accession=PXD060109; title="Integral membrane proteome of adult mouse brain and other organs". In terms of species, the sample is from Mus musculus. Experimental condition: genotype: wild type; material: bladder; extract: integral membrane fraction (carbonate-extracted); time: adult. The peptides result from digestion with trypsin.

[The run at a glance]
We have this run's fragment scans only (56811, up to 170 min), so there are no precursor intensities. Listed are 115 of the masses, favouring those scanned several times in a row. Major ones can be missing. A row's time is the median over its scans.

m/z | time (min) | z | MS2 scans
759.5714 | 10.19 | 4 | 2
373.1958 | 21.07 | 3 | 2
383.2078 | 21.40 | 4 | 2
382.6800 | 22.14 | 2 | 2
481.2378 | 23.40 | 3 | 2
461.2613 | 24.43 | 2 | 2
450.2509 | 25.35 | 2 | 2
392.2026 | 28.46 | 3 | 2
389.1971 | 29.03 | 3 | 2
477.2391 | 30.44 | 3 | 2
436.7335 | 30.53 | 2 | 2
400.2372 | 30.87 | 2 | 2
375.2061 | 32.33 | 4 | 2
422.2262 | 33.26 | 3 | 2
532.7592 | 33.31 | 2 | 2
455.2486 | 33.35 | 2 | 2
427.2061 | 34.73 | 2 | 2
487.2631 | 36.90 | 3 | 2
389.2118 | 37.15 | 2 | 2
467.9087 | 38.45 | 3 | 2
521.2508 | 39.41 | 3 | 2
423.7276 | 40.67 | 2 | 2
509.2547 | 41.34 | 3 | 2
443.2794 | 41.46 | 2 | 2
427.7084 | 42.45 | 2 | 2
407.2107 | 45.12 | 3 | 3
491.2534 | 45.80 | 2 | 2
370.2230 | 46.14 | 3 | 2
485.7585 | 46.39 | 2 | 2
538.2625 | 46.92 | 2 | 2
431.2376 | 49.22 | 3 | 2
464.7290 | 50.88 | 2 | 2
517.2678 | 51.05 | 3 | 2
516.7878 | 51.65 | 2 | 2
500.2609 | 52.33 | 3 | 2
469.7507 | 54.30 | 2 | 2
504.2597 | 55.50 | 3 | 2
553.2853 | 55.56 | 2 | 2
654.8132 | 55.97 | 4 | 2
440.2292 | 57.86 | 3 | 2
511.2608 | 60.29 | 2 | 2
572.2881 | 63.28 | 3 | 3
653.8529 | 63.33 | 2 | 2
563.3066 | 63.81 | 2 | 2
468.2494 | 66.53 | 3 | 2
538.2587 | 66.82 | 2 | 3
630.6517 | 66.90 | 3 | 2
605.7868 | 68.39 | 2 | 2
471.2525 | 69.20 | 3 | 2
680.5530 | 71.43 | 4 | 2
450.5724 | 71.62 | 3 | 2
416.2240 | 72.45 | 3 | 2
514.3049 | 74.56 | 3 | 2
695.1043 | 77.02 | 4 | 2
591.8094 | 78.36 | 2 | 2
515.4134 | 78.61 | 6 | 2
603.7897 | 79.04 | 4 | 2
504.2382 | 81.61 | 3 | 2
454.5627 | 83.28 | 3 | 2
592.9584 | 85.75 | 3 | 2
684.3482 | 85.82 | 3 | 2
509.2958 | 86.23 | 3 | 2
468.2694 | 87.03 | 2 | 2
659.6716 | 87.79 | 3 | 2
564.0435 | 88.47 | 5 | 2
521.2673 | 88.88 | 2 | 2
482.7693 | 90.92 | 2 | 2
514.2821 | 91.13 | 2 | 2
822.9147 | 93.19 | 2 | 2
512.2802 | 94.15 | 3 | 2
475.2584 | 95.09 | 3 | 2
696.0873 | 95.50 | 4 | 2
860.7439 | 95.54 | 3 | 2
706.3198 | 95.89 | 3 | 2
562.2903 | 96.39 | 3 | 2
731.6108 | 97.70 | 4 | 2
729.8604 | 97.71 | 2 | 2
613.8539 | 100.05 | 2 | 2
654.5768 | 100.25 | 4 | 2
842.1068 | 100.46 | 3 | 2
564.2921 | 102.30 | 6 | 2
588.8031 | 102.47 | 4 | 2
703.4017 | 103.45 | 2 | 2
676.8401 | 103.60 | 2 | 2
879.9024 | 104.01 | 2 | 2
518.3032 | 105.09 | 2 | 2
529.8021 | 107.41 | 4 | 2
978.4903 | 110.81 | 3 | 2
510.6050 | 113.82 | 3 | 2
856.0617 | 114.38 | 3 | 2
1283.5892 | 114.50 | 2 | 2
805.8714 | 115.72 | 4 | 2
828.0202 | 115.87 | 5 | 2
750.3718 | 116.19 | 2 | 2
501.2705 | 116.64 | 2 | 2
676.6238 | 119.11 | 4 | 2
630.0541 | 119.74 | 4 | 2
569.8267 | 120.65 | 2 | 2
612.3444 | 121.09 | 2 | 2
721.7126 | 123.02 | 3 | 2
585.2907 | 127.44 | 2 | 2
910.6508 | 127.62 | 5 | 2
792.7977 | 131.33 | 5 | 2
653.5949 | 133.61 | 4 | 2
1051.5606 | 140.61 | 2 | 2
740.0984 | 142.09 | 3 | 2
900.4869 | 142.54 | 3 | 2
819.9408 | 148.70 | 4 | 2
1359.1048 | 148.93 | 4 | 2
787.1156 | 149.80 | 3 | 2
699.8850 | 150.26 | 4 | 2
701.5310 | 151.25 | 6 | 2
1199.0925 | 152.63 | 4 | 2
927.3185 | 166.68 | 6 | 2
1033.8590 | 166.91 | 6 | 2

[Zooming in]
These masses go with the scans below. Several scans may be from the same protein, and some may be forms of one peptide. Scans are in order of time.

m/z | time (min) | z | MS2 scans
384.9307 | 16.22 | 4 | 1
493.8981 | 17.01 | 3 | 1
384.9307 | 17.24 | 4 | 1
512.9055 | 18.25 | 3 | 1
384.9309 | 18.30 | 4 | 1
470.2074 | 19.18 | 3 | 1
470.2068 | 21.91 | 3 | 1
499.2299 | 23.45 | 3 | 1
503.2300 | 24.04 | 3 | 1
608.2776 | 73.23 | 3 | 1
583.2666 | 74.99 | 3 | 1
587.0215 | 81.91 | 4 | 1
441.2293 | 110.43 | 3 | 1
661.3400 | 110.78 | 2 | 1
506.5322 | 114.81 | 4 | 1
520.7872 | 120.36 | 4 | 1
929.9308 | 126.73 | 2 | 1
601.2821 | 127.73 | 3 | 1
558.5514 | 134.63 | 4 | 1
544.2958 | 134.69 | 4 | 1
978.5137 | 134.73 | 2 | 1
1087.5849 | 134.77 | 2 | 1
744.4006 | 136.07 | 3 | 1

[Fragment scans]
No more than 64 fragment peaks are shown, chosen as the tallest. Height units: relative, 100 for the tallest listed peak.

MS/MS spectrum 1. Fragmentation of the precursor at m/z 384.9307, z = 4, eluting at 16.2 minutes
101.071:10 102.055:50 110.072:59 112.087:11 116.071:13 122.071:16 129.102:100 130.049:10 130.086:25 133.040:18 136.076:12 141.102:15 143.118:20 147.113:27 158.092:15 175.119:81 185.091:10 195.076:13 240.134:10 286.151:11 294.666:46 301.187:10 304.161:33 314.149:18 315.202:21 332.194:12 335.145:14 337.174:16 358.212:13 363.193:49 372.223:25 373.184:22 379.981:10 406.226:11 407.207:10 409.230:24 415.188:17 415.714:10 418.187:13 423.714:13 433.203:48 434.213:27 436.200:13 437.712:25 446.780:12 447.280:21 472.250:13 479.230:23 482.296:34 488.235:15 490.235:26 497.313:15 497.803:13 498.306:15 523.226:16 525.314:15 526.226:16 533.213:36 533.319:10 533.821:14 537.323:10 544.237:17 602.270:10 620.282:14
Match: KH(+57.02)HLDGETEEER
Chance of being right: 0.30
Also possible: KHH(+57.02)LDGETEEER - 0.25; KHHLD(+57.02)GETEEER - 0.10; KHHLDGE(+57.02)TEEER - 0.05
Source protein: Glutathione S-transferase Mu 1 (Gstm1, P10649), if the peptide is right
Matched peaks, taking the likeliest candidate:
ion	m/z
y1	175.119
Imm-H	110.072
Imm-E	102.055
y3	433.203
y2	304.161
b7 2+	437.712
b8-H2O 2+	479.230
y4-H2O	544.237
y1-NH3	158.092
b8 2+	488.235
y2-H2O	286.151
Imm-R-NH3	112.087

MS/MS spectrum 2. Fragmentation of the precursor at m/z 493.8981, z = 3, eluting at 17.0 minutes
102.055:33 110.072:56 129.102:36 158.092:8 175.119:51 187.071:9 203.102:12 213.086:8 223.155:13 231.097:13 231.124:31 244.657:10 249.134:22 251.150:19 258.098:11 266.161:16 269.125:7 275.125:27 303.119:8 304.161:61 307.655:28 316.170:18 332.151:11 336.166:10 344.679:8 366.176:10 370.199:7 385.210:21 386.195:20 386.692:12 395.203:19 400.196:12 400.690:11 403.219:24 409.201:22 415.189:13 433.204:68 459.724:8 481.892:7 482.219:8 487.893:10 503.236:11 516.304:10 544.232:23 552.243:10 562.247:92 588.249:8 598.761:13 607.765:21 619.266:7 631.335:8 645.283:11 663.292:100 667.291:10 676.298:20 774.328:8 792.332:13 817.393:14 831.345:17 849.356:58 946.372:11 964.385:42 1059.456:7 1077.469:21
Match: KHHLDGETEEER
Chance of being right: 0.99
Source protein: Glutathione S-transferase Mu 1 (Gstm1, P10649)
Matched peaks:
ion	m/z
y5	663.292
y4	562.247
y3	433.204
y2	304.161
y7	849.356
Imm-H	110.072
y1	175.119
y8	964.385
Imm-E	102.055
b5-NH3 2+	307.655
HH internal	275.125
b3	403.219
y4-H2O	544.232
b2-NH3	249.134
b7 2+	409.201
b3-H2O	385.210
y10 2+	607.765
y9	1077.469
y11 2+	676.298
b3-NH3	386.195
HL internal	251.150
b5 2+	316.170
y7-H2O	831.345
b2	266.161
b7	817.393
y3-H2O	415.189
HL-CO internal	223.155
y6	792.332
y10-H2O 2+	598.761
ET internal	231.097
ET-CO internal	203.102
b7-H2O 2+	400.196
HHLD internal	503.236
y8-H2O	946.372
y5 2+	332.151
b7-NH3 2+	400.690
y5-H2O	645.283
b4	516.304
y11-H2O 2+	667.291
b6-NH3 2+	336.166
HLD internal	366.176
precursor-H2O 3+	487.893
GE internal	187.071
b8 2+	459.724
y1-NH3	158.092
b6 2+	344.679
y6-H2O	774.328
b5	631.335
ET-H2O internal	213.086
y9-H2O	1059.456

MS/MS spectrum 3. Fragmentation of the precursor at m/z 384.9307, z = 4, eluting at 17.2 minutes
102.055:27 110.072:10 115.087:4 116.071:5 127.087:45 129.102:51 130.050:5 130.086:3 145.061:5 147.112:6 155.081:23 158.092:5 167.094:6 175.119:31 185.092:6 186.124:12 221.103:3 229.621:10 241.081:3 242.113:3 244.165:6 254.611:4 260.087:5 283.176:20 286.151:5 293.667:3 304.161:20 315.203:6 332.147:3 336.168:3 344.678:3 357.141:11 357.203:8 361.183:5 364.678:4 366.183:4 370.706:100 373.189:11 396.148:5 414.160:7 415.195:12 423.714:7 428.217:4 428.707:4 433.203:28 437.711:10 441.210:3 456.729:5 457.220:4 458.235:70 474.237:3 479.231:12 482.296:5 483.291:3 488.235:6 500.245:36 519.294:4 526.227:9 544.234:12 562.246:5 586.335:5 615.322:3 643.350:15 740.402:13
Match: KH(+57.02)HLDGETEEER
Chance of being right: 0.30
Also possible: KHH(+57.02)LDGETEEER - 0.25; KHHLD(+57.02)GETEEER - 0.10; K(+57.02)HHLDGETEEER - 0.05
Source protein: Glutathione S-transferase Mu 1 (Gstm1, P10649), if the peptide is right
Matched peaks, taking the likeliest candidate:
ion	m/z
y1	175.119
y3	433.203
Imm-E	102.055
y2	304.161
y4-H2O	544.234
b8-H2O 2+	479.231
y3-H2O	415.195
b6 2+	373.189
b7 2+	437.711
Imm-H	110.072
b8 2+	488.235
y2-H2O	286.151
y4	562.246
y1-NH3	158.092
b7-H2O 2+	428.707
b6-NH3 2+	364.678
b5-NH3 2+	336.168
b5 2+	344.678
y5 2+	332.147

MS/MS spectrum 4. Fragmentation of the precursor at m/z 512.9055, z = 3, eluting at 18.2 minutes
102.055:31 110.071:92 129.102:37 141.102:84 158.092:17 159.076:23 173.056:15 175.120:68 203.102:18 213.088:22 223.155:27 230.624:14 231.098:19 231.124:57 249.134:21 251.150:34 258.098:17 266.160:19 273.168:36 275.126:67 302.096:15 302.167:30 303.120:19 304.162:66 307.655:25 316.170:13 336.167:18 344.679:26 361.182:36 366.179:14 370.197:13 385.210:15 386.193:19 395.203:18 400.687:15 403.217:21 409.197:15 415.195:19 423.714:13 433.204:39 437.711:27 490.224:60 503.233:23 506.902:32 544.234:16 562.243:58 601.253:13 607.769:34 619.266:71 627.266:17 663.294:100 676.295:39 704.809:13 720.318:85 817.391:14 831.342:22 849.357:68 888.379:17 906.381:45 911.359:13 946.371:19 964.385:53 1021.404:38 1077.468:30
Match: KHHLDGETE(+57.02)EER
Chance of being right: 0.25
Also possible: KHHLDGETEEE(+57.02)R - 0.15; KHHLDGETEE(+57.02)ER - 0.15; KHHLDGE(+57.02)TEEER - 0.10
Source protein: Glutathione S-transferase Mu 1 (Gstm1, P10649), if the peptide is right
Matched peaks, taking the likeliest candidate:
ion	m/z
Imm-H	110.071
y5	720.318
y4	619.266
y6	849.357
y1	175.120
HH internal	275.126
y2	304.162
y7	906.381
y3	433.204
y8	1021.404
HL internal	251.150
precursor-H2O 3+	506.902
Imm-E	102.055
HL-CO internal	223.155
b6 2+	344.679
b5-NH3 2+	307.655
HHLD internal	503.233
ET-H2O internal	213.088
y6-H2O	831.342
b3	403.217
b2-NH3	249.134
y3-H2O	415.195
b3-NH3	386.193
ET internal	231.098
b2	266.160
b6-NH3 2+	336.167
ET-CO internal	203.102
y7-H2O	888.379
y1-NH3	158.092
y10-H2O 2+	627.266
b9-NH3 2+	544.234
b7 2+	409.197
DG internal	173.056
DGE internal	302.096
b3-H2O	385.210
b7-NH3 2+	400.687
b7	817.391
HLD internal	366.179
y11 2+	704.809
b5 2+	316.170
y4-H2O	601.253

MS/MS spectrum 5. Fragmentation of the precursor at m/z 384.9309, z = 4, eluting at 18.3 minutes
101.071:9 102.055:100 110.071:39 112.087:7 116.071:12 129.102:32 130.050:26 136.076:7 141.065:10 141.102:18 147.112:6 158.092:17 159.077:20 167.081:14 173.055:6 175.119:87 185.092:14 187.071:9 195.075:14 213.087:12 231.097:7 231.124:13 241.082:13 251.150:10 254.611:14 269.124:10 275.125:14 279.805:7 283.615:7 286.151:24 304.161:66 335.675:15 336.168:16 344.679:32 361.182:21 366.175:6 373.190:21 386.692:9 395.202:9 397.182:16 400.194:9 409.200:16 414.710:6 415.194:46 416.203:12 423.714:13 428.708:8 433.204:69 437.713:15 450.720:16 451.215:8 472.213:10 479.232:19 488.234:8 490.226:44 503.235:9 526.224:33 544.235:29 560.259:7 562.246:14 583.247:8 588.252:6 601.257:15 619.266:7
Match: KH(+57.02)HLDGETEEER
Chance of being right: 0.25
Also possible: KHH(+57.02)LDGETEEER - 0.20; (+57.02)-KHHLDGETEEER - 0.10; KHHLD(+57.02)GETEEER - 0.10
Source protein: Glutathione S-transferase Mu 1 (Gstm1, P10649), if the peptide is right
Matched peaks, taking the likeliest candidate:
ion	m/z
Imm-E	102.055
y1	175.119
y3	433.204
y2	304.161
y3-H2O	415.194
Imm-H	110.071
b5 2+	344.679
y4-H2O	544.235
y2-H2O	286.151
b6 2+	373.190
GE-CO internal	159.077
b8-H2O 2+	479.232
y1-NH3	158.092
b5-NH3 2+	336.168
b5-H2O 2+	335.675
b7 2+	437.713
y4	562.246
ET-H2O internal	213.087
HL internal	251.150
GE internal	187.071
b8 2+	488.234
b7-H2O 2+	428.708
H(+57.02)HLD internal	560.259
ET internal	231.097
Imm-R-NH3	112.087
DG internal	173.055
HLD internal	366.175

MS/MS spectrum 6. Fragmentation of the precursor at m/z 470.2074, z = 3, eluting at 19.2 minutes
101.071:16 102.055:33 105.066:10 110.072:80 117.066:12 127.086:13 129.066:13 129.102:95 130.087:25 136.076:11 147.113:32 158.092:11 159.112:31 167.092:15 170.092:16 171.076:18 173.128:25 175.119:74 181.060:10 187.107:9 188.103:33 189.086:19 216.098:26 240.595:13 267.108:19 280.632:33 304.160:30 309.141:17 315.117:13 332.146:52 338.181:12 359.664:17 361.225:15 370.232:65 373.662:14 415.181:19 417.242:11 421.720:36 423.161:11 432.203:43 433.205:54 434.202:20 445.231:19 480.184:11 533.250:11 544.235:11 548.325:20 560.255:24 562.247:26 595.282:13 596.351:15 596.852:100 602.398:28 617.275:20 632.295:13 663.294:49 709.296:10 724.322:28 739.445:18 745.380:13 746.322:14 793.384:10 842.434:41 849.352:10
Match: HH(+57.02)LDGETEEER
Chance of being right: 0.40
Also possible: H(+57.02)HLDGETEEER - 0.25; (+57.02)-HHLDGETEEER - 0.10
Source protein: Glutathione S-transferase Mu 1 (Gstm1, P10649), if the peptide is right
Matched peaks, taking the likeliest candidate:
ion	m/z
Imm-H	110.072
y1	175.119
y3	433.205
b2	332.146
y5	663.294
b4 2+	280.632
Imm-E	102.055
y2	304.160
y4	562.247
b4	560.255
b5	617.275
b3	445.231
b7-H2O 2+	415.181
b5 2+	309.141
b6	746.322
b6 2+	373.662
y4-H2O	544.235
y1-NH3	158.092
y7	849.352

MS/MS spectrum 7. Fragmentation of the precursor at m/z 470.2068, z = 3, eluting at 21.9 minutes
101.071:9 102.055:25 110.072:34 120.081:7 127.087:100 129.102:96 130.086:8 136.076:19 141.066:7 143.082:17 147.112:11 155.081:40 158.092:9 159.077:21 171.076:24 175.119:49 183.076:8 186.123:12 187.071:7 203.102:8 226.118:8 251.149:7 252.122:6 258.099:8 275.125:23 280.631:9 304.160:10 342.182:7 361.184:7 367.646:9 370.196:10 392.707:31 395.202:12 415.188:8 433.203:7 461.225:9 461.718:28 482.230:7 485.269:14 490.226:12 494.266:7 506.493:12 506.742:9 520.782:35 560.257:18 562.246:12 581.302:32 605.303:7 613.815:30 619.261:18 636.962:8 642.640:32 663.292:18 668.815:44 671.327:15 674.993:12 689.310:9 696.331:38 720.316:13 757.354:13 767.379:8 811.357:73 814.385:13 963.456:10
Match: HHLDGETE(+57.02)EER
Chance of being right: 0.20
Also possible: HHLDGETEEE(+57.02)R - 0.20; HHLDGETEE(+57.02)ER - 0.15; HHLDGE(+57.02)TEEER - 0.10
Source protein: Glutathione S-transferase Mu 1 (Gstm1, P10649), if the peptide is right
Matched peaks, taking the likeliest candidate:
ion	m/z
y1	175.119
Imm-H	110.072
Imm-E	102.055
b2	275.125
b5	560.257
y4	619.261
y5	720.316
b3-H2O	370.196
y2	304.160
y1-NH3	158.092
b5 2+	280.631
y3	433.203
b4 2+	252.122

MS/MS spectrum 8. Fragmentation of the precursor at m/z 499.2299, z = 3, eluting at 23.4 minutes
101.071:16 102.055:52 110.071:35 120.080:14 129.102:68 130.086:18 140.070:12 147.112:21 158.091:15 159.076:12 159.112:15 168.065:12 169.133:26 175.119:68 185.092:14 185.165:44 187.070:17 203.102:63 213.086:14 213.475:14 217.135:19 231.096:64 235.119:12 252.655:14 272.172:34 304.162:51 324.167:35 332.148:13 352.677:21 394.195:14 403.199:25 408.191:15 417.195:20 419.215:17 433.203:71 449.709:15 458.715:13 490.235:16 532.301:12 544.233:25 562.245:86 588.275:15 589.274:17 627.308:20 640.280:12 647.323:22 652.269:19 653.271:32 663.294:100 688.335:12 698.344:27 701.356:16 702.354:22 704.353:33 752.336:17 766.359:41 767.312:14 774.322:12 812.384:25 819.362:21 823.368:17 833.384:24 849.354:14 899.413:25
Match: KHH(+15.99)LDGETEEER
Chance of being right: 0.40
Also possible: KH(+15.99)HLDGETEEER - 0.35
Source protein: Glutathione S-transferase Mu 1 (Gstm1, P10649), if the peptide is right
Matched peaks, taking the likeliest candidate:
ion	m/z
y5	663.294
y4	562.245
y3	433.203
y1	175.119
ET internal	231.096
ET-CO internal	203.102
Imm-E	102.055
y2	304.162
b5 2+	324.167
Imm-H	110.071
b6	704.353
y4-H2O	544.233
b7	833.384
b5	647.323
b6 2+	352.677
b7 2+	417.195
GE internal	187.070
b3	419.215
b7-H2O 2+	408.191
y1-NH3	158.091
ET-H2O internal	213.086
y7	849.354
b8-H2O 2+	458.715
y5 2+	332.148
b4	532.301
GE-CO internal	159.076
y6-H2O	774.322

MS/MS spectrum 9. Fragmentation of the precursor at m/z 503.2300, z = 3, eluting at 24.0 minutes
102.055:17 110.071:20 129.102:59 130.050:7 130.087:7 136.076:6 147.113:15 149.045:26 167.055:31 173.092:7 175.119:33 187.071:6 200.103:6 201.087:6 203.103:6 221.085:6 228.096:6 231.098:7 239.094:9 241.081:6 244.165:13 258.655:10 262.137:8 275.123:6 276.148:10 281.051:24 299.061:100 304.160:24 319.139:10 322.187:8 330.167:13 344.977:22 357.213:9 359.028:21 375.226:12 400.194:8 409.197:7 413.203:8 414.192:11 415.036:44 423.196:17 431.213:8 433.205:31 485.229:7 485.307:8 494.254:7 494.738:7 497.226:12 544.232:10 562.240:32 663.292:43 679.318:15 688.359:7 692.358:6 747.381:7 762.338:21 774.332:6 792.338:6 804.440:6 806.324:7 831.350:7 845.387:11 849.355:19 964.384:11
Match: (+27.99)-KHHLDGETEEER
Chance of being right: 0.45
Also possible: K(+27.99)HHLDGETEEER - 0.05
Source protein: Glutathione S-transferase Mu 1 (Gstm1, P10649), if the peptide is right
Matched peaks, taking the likeliest candidate:
ion	m/z
a1	129.102
y5	663.292
y1	175.119
y4	562.240
y3	433.205
y2	304.160
Imm-H	110.071
y7	849.355
b7 2+	423.196
Imm-E	102.055
b5 2+	330.167
precursor-H2O 3+	497.226
b7	845.387
y8	964.384
b3-NH3	414.192
y4-H2O	544.232
b2-H2O	276.148
b3-H2O	413.203
b3	431.213
y7-H2O	831.350
ET internal	231.098
GE internal	187.071
ET-CO internal	203.103
y6-H2O	774.332
HH internal	275.123
y6	792.338

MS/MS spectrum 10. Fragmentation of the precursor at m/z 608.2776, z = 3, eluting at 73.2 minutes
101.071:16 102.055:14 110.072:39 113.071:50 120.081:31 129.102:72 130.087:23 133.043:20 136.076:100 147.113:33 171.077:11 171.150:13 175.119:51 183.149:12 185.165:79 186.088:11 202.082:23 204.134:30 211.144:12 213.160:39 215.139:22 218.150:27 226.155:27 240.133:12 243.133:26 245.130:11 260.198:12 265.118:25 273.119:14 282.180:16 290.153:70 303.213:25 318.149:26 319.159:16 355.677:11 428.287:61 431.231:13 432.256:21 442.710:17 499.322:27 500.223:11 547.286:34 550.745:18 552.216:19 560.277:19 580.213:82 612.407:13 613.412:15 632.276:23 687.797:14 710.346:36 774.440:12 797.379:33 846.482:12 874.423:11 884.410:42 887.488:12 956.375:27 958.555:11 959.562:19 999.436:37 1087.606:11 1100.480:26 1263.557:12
Match: (+57.02)-M(+15.99)LLEYTDSSYDEKR
Chance of being right: 0.70
Source protein: Glutathione S-transferase Mu 1 (Gstm1, P10649), if the peptide is right
Matched peaks:
ion	m/z
Imm-Y	136.076
a2	290.153
y1	175.119
y7	884.410
y8	999.436
y5	710.346
y4	547.286
y6	797.379
y9	1100.480
b2	318.149
y2	303.213
y10 2+	632.276
y3	432.256
b4	560.277
y9 2+	550.745
y7 2+	442.710
Imm-E	102.055
y11-H2O 2+	687.797
b3	431.231
y10	1263.557
y5 2+	355.677
y8 2+	500.223

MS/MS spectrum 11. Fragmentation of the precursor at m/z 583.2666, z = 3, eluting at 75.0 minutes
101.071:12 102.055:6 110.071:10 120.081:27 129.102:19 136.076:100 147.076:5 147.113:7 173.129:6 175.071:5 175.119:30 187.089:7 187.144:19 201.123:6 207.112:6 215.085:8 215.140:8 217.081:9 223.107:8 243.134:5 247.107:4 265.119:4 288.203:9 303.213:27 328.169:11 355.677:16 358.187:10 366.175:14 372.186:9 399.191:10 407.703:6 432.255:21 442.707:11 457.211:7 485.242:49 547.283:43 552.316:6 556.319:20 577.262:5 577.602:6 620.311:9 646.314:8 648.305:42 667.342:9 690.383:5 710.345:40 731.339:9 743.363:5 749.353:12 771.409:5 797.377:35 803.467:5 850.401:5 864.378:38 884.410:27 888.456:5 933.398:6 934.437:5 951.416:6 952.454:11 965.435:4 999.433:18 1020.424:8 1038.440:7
Match: M(+15.99)LLE(-18.01)YTDSSYDEKR
Chance of being right: 0.65
Also possible: M(+15.99)LLEYT(-18.01)DSSYDEKR - 0.20
Source protein: Glutathione S-transferase Mu 1 (Gstm1, P10649)
Matched peaks, taking the likeliest candidate:
ion	m/z
Imm-Y	136.076
b4	485.242
y4	547.283
b5	648.305
y5	710.345
b7	864.378
y6	797.377
y1	175.119
y7	884.410
y2	303.213
y3	432.255
y8	999.433
y5 2+	355.677
b6	749.353
y7 2+	442.707
y6 2+	399.191
a5	620.311
TD internal	217.081
b6-H2O	731.339
b9-H2O	1020.424
b9	1038.440
b8-H2O	933.398
b8	951.416
Imm-E	102.055
precursor-H2O 3+ M+1	577.602
SS internal	175.071
precursor-H2O 3+	577.262
SS-CO internal	147.076
YT-H2O internal	247.107
YT internal	265.119

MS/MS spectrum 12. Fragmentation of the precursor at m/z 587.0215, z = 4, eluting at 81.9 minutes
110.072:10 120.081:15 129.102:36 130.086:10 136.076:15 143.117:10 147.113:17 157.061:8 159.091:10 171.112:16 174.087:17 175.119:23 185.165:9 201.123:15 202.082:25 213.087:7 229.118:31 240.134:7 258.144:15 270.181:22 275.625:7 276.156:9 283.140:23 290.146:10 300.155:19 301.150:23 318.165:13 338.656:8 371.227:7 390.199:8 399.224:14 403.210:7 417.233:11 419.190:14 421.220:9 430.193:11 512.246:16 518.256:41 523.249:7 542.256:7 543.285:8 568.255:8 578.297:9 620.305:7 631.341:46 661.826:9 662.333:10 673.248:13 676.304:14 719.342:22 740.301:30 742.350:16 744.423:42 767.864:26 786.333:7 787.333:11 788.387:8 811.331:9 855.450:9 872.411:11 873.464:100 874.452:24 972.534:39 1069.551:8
Match: RYTM(+15.99)GDAPDFDRSQWLNEK
Chance of being right: 0.99
Source protein: Glutathione S-transferase Mu 1 (Gstm1, P10649)
Matched peaks:
ion	m/z
y1-H2O	129.102
b6	740.301
y12 2+	767.864
y11 2+	719.342
y1	147.113
y12 3+	512.246
Imm-F	120.081
Imm-Y	136.076
y2-H2O	258.144
b6-CH4SO	676.304
y1-NH3	130.086
Imm-W	159.091
y10 2+ M+1	662.333
b7	811.331
y10 2+	661.826
y2	276.156
b3	421.220
y3	390.199
b4	568.255
b4-H2O 2+	275.625
b3-H2O	403.210
Likely co-fragmented peptide: NSVELLVEDR/2 at m/z 587.31, with y1 175.119, b2 202.082, y2 290.146, b3 301.150, y3 419.190, b4 430.193, y4 518.256, y5 631.341, y6 744.423, y7 873.464, y8 972.534

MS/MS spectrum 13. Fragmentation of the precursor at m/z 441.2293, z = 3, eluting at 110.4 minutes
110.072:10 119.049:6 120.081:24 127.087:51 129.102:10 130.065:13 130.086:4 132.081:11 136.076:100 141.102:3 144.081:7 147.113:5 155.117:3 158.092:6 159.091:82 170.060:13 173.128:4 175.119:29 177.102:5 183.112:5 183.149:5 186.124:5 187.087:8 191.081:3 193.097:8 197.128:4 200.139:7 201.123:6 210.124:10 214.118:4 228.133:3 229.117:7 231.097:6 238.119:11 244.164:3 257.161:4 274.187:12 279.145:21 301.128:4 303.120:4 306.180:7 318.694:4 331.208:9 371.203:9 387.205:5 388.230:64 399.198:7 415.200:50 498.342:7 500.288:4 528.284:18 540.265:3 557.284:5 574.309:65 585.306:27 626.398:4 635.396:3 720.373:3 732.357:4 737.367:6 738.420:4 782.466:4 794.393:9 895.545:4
Match: (+57.02)-PM(+15.99)ILGYWNVR
Chance of being right: 0.50
Also possible: (+57.02)-P(+15.99)MILGYWNVR - 0.25
Source protein: Glutathione S-transferase Mu 1 (Gstm1, P10649), if the peptide is right
Matched peaks, taking the likeliest candidate:
ion	m/z
Imm-Y	136.076
Imm-W	159.091
y4	574.309
y3	388.230
a1	127.087
b3	415.200
y1	175.119
b5	585.306
y4-NH3 2+	279.145
b4	528.284
y2	274.187
b2-CH4SO	238.119
y3-NH3	371.203
y6	794.393
y1-NH3	158.092
y5	737.367
NV-CO internal	186.124
y4-NH3	557.284
a3	387.205
NV internal	214.118
WN internal	301.128
a4	500.288
y2-NH3	257.161

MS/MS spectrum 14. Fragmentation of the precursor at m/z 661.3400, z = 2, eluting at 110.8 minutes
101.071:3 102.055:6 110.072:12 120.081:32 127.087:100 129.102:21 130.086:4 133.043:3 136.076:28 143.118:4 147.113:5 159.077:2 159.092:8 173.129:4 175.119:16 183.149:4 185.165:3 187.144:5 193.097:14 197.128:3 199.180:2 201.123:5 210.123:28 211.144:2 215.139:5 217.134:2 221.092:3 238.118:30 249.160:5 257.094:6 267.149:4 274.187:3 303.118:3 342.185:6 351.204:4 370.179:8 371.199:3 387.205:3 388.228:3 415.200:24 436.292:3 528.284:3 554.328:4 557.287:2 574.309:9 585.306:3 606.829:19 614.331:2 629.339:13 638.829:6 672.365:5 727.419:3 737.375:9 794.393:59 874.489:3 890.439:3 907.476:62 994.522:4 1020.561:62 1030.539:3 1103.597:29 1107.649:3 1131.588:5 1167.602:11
Match: (+57.02)-PM(+15.99)ILGYWNVR
Chance of being right: 0.85
Source protein: Glutathione S-transferase Mu 1 (Gstm1, P10649)
Matched peaks:
ion	m/z
a1	127.087
y7	907.476
y8	1020.561
y6	794.393
b2-CH4SO	238.118
y9-CH4SO	1103.597
Imm-Y	136.076
b3	415.200
y1	175.119
GY-CO internal	193.097
precursor-CH4SO 2+	629.339
y9	1167.602
y5	737.375
y4	574.309
Imm-W	159.092
b3-CH4SO	351.204
y3	388.228
y2	274.187
y3-NH3	371.199
GY internal	221.092
b4	528.284
b5	585.306
a3	387.205
y4-NH3	557.287

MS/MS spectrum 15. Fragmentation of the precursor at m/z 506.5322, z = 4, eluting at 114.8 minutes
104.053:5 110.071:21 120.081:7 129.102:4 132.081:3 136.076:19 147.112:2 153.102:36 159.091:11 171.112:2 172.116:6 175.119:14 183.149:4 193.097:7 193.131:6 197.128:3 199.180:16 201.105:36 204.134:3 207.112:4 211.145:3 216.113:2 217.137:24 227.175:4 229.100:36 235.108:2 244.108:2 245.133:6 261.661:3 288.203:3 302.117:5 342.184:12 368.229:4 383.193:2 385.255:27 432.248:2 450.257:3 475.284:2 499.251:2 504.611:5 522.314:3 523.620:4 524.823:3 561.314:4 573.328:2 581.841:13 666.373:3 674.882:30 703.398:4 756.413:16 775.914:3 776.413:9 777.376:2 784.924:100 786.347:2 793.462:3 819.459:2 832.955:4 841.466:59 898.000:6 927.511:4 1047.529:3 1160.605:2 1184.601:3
Match: PMILGYWNVRGLTHPIR
Chance of being right: 0.99
Source protein: Glutathione S-transferase Mu 1 (Gstm1, P10649)
Matched peaks:
ion	m/z
y13 2+	784.924
y14 2+	841.466
a2	201.105
b2	229.100
y11 2+	674.882
y3	385.255
MI-CO internal	217.137
Imm-H	110.071
Imm-Y	136.076
IL-CO internal	199.180
y12 2+	756.413
y1	175.119
y10 2+	581.841
b3	342.184
Imm-W	159.091
y13-NH3 2+	776.413
MI internal	245.133
y3 2+	193.131
y15 2+	898.000
y12 3+	504.611
Imm-M	104.053
y13 3+	523.620
y3-NH3	368.229
IL internal	227.175
PI-CO internal	183.149
y14 3+	561.314
y14-NH3 2+	832.955
y4	522.314
y11-NH3 2+	666.373
y2	288.203
y9 2+	524.823
y11 3+	450.257
y7	793.462
y13-H2O 2+	775.914
PI internal	211.145
y4 2+	261.661
y10-NH3 2+	573.328
y8 2+	475.284
LG internal	171.112

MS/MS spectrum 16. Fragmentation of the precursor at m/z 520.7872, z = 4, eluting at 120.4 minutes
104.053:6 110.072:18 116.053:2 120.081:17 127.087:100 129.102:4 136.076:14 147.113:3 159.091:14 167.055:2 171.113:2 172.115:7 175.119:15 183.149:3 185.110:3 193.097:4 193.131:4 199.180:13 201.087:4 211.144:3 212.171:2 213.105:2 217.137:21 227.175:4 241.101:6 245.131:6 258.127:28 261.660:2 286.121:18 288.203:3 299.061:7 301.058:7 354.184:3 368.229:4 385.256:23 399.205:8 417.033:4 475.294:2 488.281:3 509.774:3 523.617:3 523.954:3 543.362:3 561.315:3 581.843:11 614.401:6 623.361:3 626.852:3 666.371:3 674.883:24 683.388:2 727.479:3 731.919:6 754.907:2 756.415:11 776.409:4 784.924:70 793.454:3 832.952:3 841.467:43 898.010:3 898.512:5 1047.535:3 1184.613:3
Relative to scan 15, the neutral mass is about 57.02 Da heavier. The peaks in common include scan 15's y10 2+, y11 2+, y12 2+, y13 2+, y13 3+, y14 2+, y14 3+ and y15 2+. Shifted by that mass: scan 15's b2 to 286.121, b3 to 399.205.
Match: (+57.02)-PMILGYWNVRGLTHPIR
Chance of being right: 0.60
Also possible: PM(+57.02)ILGYWNVRGLTHPIR - 0.15
Source protein: Glutathione S-transferase Mu 1 (Gstm1, P10649), if the peptide is right
Matched peaks, taking the likeliest candidate:
ion	m/z
a1	127.087
y13 2+	784.924
y14 2+	841.467
a2	258.127
y11 2+	674.883
y3	385.256
MI-CO internal	217.137
Imm-H	110.072
b2	286.121
y1	175.119
Imm-W	159.091
Imm-Y	136.076
IL-CO internal	199.180
y12 2+	756.415
y10 2+	581.843
b3	399.205
Imm-M	104.053
MI internal	245.131
y15 2+ M+1	898.512
y13-NH3 2+	776.409
y3 2+	193.131
IL internal	227.175
y3-NH3	368.229
y13 3+ M+1	523.954
y14 3+	561.315
y15 2+	898.010
y13 3+	523.617
y2	288.203
y11-NH3 2+	666.371
y5	623.361
y14-NH3 2+	832.952
PI internal	211.144
PI-CO internal	183.149
LG internal	171.113
y4 2+	261.660

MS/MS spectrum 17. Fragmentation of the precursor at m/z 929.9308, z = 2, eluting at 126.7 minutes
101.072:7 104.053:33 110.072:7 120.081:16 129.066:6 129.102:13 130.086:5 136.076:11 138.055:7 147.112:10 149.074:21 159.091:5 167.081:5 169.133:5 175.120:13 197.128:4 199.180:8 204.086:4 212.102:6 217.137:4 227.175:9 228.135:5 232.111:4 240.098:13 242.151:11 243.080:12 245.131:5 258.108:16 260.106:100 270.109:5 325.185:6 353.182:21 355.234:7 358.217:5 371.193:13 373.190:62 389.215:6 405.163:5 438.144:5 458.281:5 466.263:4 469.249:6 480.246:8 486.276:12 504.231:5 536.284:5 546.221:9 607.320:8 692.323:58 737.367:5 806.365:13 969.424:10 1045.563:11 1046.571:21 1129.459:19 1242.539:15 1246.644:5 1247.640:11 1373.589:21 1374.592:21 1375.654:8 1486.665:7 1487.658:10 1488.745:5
Match: MQLIMLC(+57.02)YNPDFE(+57.02)K
Chance of being right: 0.70
Source protein: Glutathione S-transferase Mu 1 (Gstm1, P10649), if the peptide is right
Matched peaks:
ion	m/z
b2	260.106
b3	373.190
y5	692.323
Imm-M	104.053
y10 M+1	1374.592
y10	1373.589
y8	1129.459
Imm-F	120.081
y9	1242.539
y1-H2O	129.102
y6	806.365
b2-NH3	243.080
b4	486.276
Imm-Y	136.076
QL internal	242.151
y7	969.424
y11 M+1	1487.658
y1	147.112
LI internal	227.175
PDFE(+57.02) internal	546.221
LI-CO internal	199.180
y3	480.246
Imm-Q	101.072
y11	1486.665
QLI internal	355.234
NP internal	212.102
b4-NH3	469.249
MLC(+57.02) internal	405.163
C(+57.02)YN internal	438.144
a4	458.281
IM internal	245.131
LIM internal	358.217
y1-NH3	130.086
IM-CO internal	217.137
a2	232.111

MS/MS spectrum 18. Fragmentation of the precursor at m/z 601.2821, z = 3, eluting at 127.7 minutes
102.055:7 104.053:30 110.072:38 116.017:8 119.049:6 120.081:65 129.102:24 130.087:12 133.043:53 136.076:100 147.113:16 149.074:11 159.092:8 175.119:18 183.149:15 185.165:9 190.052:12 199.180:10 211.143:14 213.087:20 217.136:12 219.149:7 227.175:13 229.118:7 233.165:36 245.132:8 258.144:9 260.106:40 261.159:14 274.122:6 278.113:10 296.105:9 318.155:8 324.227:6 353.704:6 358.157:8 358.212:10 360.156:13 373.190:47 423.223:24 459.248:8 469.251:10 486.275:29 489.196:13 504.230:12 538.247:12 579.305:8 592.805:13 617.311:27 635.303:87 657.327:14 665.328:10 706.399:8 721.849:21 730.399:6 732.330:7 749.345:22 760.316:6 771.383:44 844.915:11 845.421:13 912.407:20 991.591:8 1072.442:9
Match: MQLIMLC(+57.02)YNPDFEK
Chance of being right: 0.99
Source protein: Glutathione S-transferase Mu 1 (Gstm1, P10649)
Matched peaks:
ion	m/z
Imm-Y	136.076
y5	635.303
Imm-F	120.081
Imm-C(cam)	133.043
b3	373.190
b2	260.106
Imm-M	104.053
b4	486.275
b5	617.311
y3	423.223
y1-H2O	129.102
y6	749.345
PD internal	213.087
y7	912.407
y1	147.113
PDFE internal	489.196
LI internal	227.175
PDF internal	360.156
y4	538.247
IM-CO internal	217.136
y1-NH3	130.087
b4-NH3	469.251
YN internal	278.113
LI-CO internal	199.180
y8	1072.442
y2-H2O	258.144
IM internal	245.132
y5 2+	318.155
Imm-E	102.055
b6	730.399
LC(+57.02) internal	274.122

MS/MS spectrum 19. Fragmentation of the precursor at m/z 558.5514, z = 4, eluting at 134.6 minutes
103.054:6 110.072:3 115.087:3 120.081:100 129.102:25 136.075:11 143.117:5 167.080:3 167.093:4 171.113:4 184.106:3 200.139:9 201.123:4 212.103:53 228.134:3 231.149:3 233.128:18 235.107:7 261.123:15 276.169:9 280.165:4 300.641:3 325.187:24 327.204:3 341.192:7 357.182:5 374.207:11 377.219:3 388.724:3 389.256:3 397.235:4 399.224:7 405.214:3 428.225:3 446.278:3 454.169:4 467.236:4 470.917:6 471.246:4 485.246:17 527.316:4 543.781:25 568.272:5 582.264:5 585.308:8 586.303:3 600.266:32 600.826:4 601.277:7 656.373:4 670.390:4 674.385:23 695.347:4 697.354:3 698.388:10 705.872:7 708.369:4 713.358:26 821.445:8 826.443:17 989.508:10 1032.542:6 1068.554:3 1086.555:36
Match: FKLGLDFPNLPYLIDGSH(+57.02)K
Chance of being right: 0.75
Source protein: Glutathione S-transferase Mu 1 (Gstm1, P10649) (or a close relative), if the peptide is right
Matched peaks:
ion	m/z
Imm-F	120.081
PN internal	212.103
y9	1086.555
y5	600.266
y6	713.358
y1-H2O	129.102
y9 2+	543.781
PNL internal	325.187
b6	674.385
PY-CO internal	233.128
y7	826.443
y4	485.246
PY internal	261.123
Imm-Y	136.075
LPY internal	374.207
PNLPYL internal	698.388
y8	989.508
b2	276.169
NL-CO internal	200.139
b7	821.445
LGLD internal	399.224
y2	341.192
y12 2+	705.872
b9	1032.542
y12 3+	470.917
y5-H2O	582.264
y6 2+	357.182
LG-CO internal	143.117
LG internal	171.113
b6-H2O	656.373
y6-H2O	695.347
DGSH(+57.02) internal	454.169
y4-H2O	467.236
y9-H2O	1068.554
PN-CO internal	184.106
NL internal	228.134
y5 2+	300.641
b3	389.256
y7-NH3 2+	405.214
b4	446.278
y3	428.225
Imm-H	110.072
y12-NH3 2+	697.354

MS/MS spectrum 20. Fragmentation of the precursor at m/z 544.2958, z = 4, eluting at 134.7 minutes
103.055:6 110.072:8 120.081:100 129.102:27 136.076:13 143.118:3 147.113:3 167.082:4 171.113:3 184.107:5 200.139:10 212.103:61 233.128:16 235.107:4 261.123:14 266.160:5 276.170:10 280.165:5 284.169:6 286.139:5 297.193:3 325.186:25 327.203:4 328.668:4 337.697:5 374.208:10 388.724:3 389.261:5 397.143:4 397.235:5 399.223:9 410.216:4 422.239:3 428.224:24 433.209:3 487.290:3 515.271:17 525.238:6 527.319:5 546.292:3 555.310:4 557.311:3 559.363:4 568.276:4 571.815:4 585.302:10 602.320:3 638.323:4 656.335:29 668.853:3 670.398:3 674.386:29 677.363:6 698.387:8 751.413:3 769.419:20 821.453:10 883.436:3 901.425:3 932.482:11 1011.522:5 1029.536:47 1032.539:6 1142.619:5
Match: FKLGLDFPNLPYLIDGSHK
Chance of being right: 0.99
Source protein: Glutathione S-transferase Mu 1 (Gstm1, P10649) (or a close relative)
Matched peaks:
ion	m/z
Imm-F	120.081
PN internal	212.103
y9	1029.536
b6	674.386
y6	656.335
y1-H2O	129.102
PNL internal	325.186
y4	428.224
y7	769.419
y9 2+	515.271
PY-CO internal	233.128
PY internal	261.123
Imm-Y	136.076
y8	932.482
b2	276.170
b7	821.453
PNLPY internal	585.302
LPY internal	374.208
LGLD internal	399.223
PNLPYL internal	698.387
Imm-H	110.072
y2	284.169
y12 2+	677.363
y5-H2O	525.238
y9-H2O	1011.522
PN-CO internal	184.107
y10	1142.619
b6 2+	337.697
y2-H2O	266.160
GLD internal	286.139
b5	559.363
y10 2+	571.815
y6-H2O	638.323
DGSH internal	397.143
y4-H2O	410.216
y6 2+	328.668
LG internal	171.113
PYLID internal	602.320
PNLP internal	422.239
y12-NH3 2+	668.853
LPYL internal	487.290
LG-CO internal	143.118
GLDF internal	433.209
y7-H2O	751.413
y1	147.113

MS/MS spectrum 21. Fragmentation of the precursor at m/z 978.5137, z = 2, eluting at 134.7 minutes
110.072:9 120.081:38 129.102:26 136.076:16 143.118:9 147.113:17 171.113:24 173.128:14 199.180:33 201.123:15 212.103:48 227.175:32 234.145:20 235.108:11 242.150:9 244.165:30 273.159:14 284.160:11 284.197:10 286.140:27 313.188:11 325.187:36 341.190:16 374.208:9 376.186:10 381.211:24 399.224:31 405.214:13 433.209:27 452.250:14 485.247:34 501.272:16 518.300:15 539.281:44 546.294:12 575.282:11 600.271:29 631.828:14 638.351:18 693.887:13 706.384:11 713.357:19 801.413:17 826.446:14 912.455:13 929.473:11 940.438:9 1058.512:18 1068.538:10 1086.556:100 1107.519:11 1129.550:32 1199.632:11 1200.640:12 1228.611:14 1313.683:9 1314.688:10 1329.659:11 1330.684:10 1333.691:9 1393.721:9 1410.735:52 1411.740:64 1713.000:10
Match: LGLDFPNLPYLIDGSH(+57.02)K
Chance of being right: 0.90
Source protein: Glutathione S-transferase Mu 1 (Gstm1, P10649) (or a close relative)
Matched peaks:
ion	m/z
y9	1086.556
y12 M+1	1411.740
y12	1410.735
Imm-F	120.081
PNL internal	325.187
y4	485.247
b4	399.224
y5	600.271
GLD internal	286.140
GLDF internal	433.209
y1-H2O	129.102
b4-H2O	381.211
b2	171.113
y6	713.357
y1	147.113
Imm-Y	136.076
y2	341.190
a5	518.300
y7	826.446
b5	546.294
y10 M+1	1200.640
y10	1199.632
y11 M+1	1314.688
LDF internal	376.186
b3	284.197
y9-H2O	1068.538
a2	143.118
LPY internal	374.208
Imm-H	110.072
y11	1313.683
y12-NH3	1393.721

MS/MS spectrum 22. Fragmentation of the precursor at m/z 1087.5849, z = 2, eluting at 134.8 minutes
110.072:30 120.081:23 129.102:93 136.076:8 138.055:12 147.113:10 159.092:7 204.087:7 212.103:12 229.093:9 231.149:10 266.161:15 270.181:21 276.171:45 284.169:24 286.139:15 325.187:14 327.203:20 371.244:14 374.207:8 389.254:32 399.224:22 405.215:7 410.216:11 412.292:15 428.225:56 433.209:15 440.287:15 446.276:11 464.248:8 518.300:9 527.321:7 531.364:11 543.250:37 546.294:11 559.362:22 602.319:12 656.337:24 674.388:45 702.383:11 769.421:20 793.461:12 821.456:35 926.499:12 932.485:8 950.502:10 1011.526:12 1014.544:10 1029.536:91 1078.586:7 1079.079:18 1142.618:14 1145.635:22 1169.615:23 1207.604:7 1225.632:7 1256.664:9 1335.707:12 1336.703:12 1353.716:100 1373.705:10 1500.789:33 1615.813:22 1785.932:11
Same neutral mass as scan 20, in a different charge state and at about the same time. The peaks in common include that scan's y1, y2, y4, y6, y7, y8, y9 and y10.
Match: FKLGLDFPNLPYLIDGSHK
Chance of being right: 0.99
Source protein: Glutathione S-transferase Mu 1 (Gstm1, P10649) (or a close relative)
Matched peaks:
ion	m/z
y12	1353.716
y1-H2O	129.102
y9	1029.536
y4	428.225
b6	674.388
b2	276.171
y5	543.250
b7	821.456
y13	1500.789
b3	389.254
Imm-H	110.072
y6	656.337
y2	284.169
Imm-F	120.081
b10	1145.635
LGLD internal	399.224
y14	1615.813
b5	559.362
y7	769.421
precursor-NH3 2+	1079.079
y2-H2O	266.161
GLDF internal	433.209
KLGL internal	412.292
GLD internal	286.139
b3-H2O	371.244
y10	1142.618
PNL internal	325.187
y9-H2O	1011.526
PN internal	212.103
PYLID internal	602.319
y12-H2O M+1	1336.703
y12-H2O	1335.707
a7	793.461
y16	1785.932
y4-H2O	410.216
b4	446.276
a5	531.364
y1	147.113
y11	1256.664
y8	932.485
Imm-Y	136.076
LPY internal	374.207
precursor-H2O 2+	1078.586

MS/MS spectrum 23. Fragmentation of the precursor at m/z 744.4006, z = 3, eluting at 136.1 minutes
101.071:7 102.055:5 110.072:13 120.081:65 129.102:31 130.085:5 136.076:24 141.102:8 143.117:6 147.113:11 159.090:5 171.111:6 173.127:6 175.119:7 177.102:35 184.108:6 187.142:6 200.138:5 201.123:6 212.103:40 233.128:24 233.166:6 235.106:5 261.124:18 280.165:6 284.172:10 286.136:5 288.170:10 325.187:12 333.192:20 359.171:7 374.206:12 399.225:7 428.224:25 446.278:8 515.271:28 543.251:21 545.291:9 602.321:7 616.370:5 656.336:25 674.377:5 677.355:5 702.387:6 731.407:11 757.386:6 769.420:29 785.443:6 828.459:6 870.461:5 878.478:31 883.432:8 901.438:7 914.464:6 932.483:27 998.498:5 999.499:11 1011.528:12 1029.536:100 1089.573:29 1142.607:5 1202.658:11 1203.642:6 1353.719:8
Match: (+57.02)-FKLGLDFPNLPYLIDGSHK
Chance of being right: 0.45
Also possible: FK(+57.02)LGLDFPNLPYLIDGSHK - 0.30
Source protein: Glutathione S-transferase Mu 1 (Gstm1, P10649) (or a close relative), if the peptide is right
Matched peaks, taking the likeliest candidate:
ion	m/z
y9	1029.536
Imm-F	120.081
PN internal	212.103
a1	177.102
y1-H2O	129.102
b7	878.478
b9	1089.573
y7	769.420
y9 2+	515.271
y8	932.483
y6	656.336
y4	428.224
Imm-Y	136.076
PY-CO internal	233.128
y5	543.251
b2	333.192
PY internal	261.124
Imm-H	110.072
y9-H2O	1011.528
PNL internal	325.187
LPY internal	374.206
b6	731.407
y1	147.113
b10	1202.658
y2	284.172
b9 2+	545.291
y12	1353.719
b3	446.278
LGLD internal	399.225
FPN internal	359.171
PYLID internal	602.321
LG-CO internal	143.117
PN-CO internal	184.108
LG internal	171.111
y8-H2O	914.464
y12 2+	677.355
y1-NH3	130.085

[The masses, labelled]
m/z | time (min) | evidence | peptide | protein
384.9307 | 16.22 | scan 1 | KH(+57.02)HLDGETEEER (only a guess) | Gstm1, if the peptide is right
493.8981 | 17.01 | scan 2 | KHHLDGETEEER | Gstm1
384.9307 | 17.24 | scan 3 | KH(+57.02)HLDGETEEER (only a guess) | Gstm1, if the peptide is right
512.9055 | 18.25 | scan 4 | KHHLDGETE(+57.02)EER (only a guess) | Gstm1, if the peptide is right
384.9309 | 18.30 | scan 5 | KH(+57.02)HLDGETEEER (only a guess) | Gstm1, if the peptide is right
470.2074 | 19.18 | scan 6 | HH(+57.02)LDGETEEER (only a guess) | Gstm1, if the peptide is right
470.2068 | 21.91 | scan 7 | HHLDGETE(+57.02)EER (only a guess) | Gstm1, if the peptide is right
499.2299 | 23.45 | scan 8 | KHH(+15.99)LDGETEEER (only a guess) | Gstm1, if the peptide is right
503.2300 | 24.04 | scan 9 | (+27.99)-KHHLDGETEEER (only a guess) | Gstm1, if the peptide is right
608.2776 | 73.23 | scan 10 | (+57.02)-M(+15.99)LLEYTDSSYDEKR (uncertain) | Gstm1, if the peptide is right
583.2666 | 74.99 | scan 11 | M(+15.99)LLE(-18.01)YTDSSYDEKR (site uncertain) | Gstm1
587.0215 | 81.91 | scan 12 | RYTM(+15.99)GDAPDFDRSQWLNEK | Gstm1
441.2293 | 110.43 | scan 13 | (+57.02)-PM(+15.99)ILGYWNVR (uncertain) | Gstm1, if the peptide is right
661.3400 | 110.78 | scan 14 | (+57.02)-PM(+15.99)ILGYWNVR | Gstm1
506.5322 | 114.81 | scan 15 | PMILGYWNVRGLTHPIR | Gstm1
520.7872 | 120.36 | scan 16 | (+57.02)-PMILGYWNVRGLTHPIR (uncertain) | Gstm1, if the peptide is right
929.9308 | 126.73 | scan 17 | MQLIMLC(+57.02)YNPDFE(+57.02)K (uncertain) | Gstm1, if the peptide is right
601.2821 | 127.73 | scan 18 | MQLIMLC(+57.02)YNPDFEK | Gstm1
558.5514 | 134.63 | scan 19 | FKLGLDFPNLPYLIDGSH(+57.02)K (uncertain) | Gstm1 (or a close relative), if the peptide is right
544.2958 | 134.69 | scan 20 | FKLGLDFPNLPYLIDGSHK | Gstm1 (or a close relative)
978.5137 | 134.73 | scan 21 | LGLDFPNLPYLIDGSH(+57.02)K | Gstm1 (or a close relative)
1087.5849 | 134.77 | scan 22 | FKLGLDFPNLPYLIDGSHK | Gstm1 (or a close relative)
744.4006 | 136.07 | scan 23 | (+57.02)-FKLGLDFPNLPYLIDGSHK (only a guess) | Gstm1 (or a close relative), if the peptide is right

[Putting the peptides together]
- Scans 2, 11, 12, 14, 15, 18, 20, 21 and 22: 8 peptides of Glutathione S-transferase Mu 1 (Gstm1, P10649). These scans cover residues 2-69, 83-94 and 109-122 of its 218 residues. 2 of the peptides could also come from a close relative. Scans 1, 3, 4, 5, 6, 7, 8, 9, 10, 13, 16, 17, 19 and 23 may belong here too.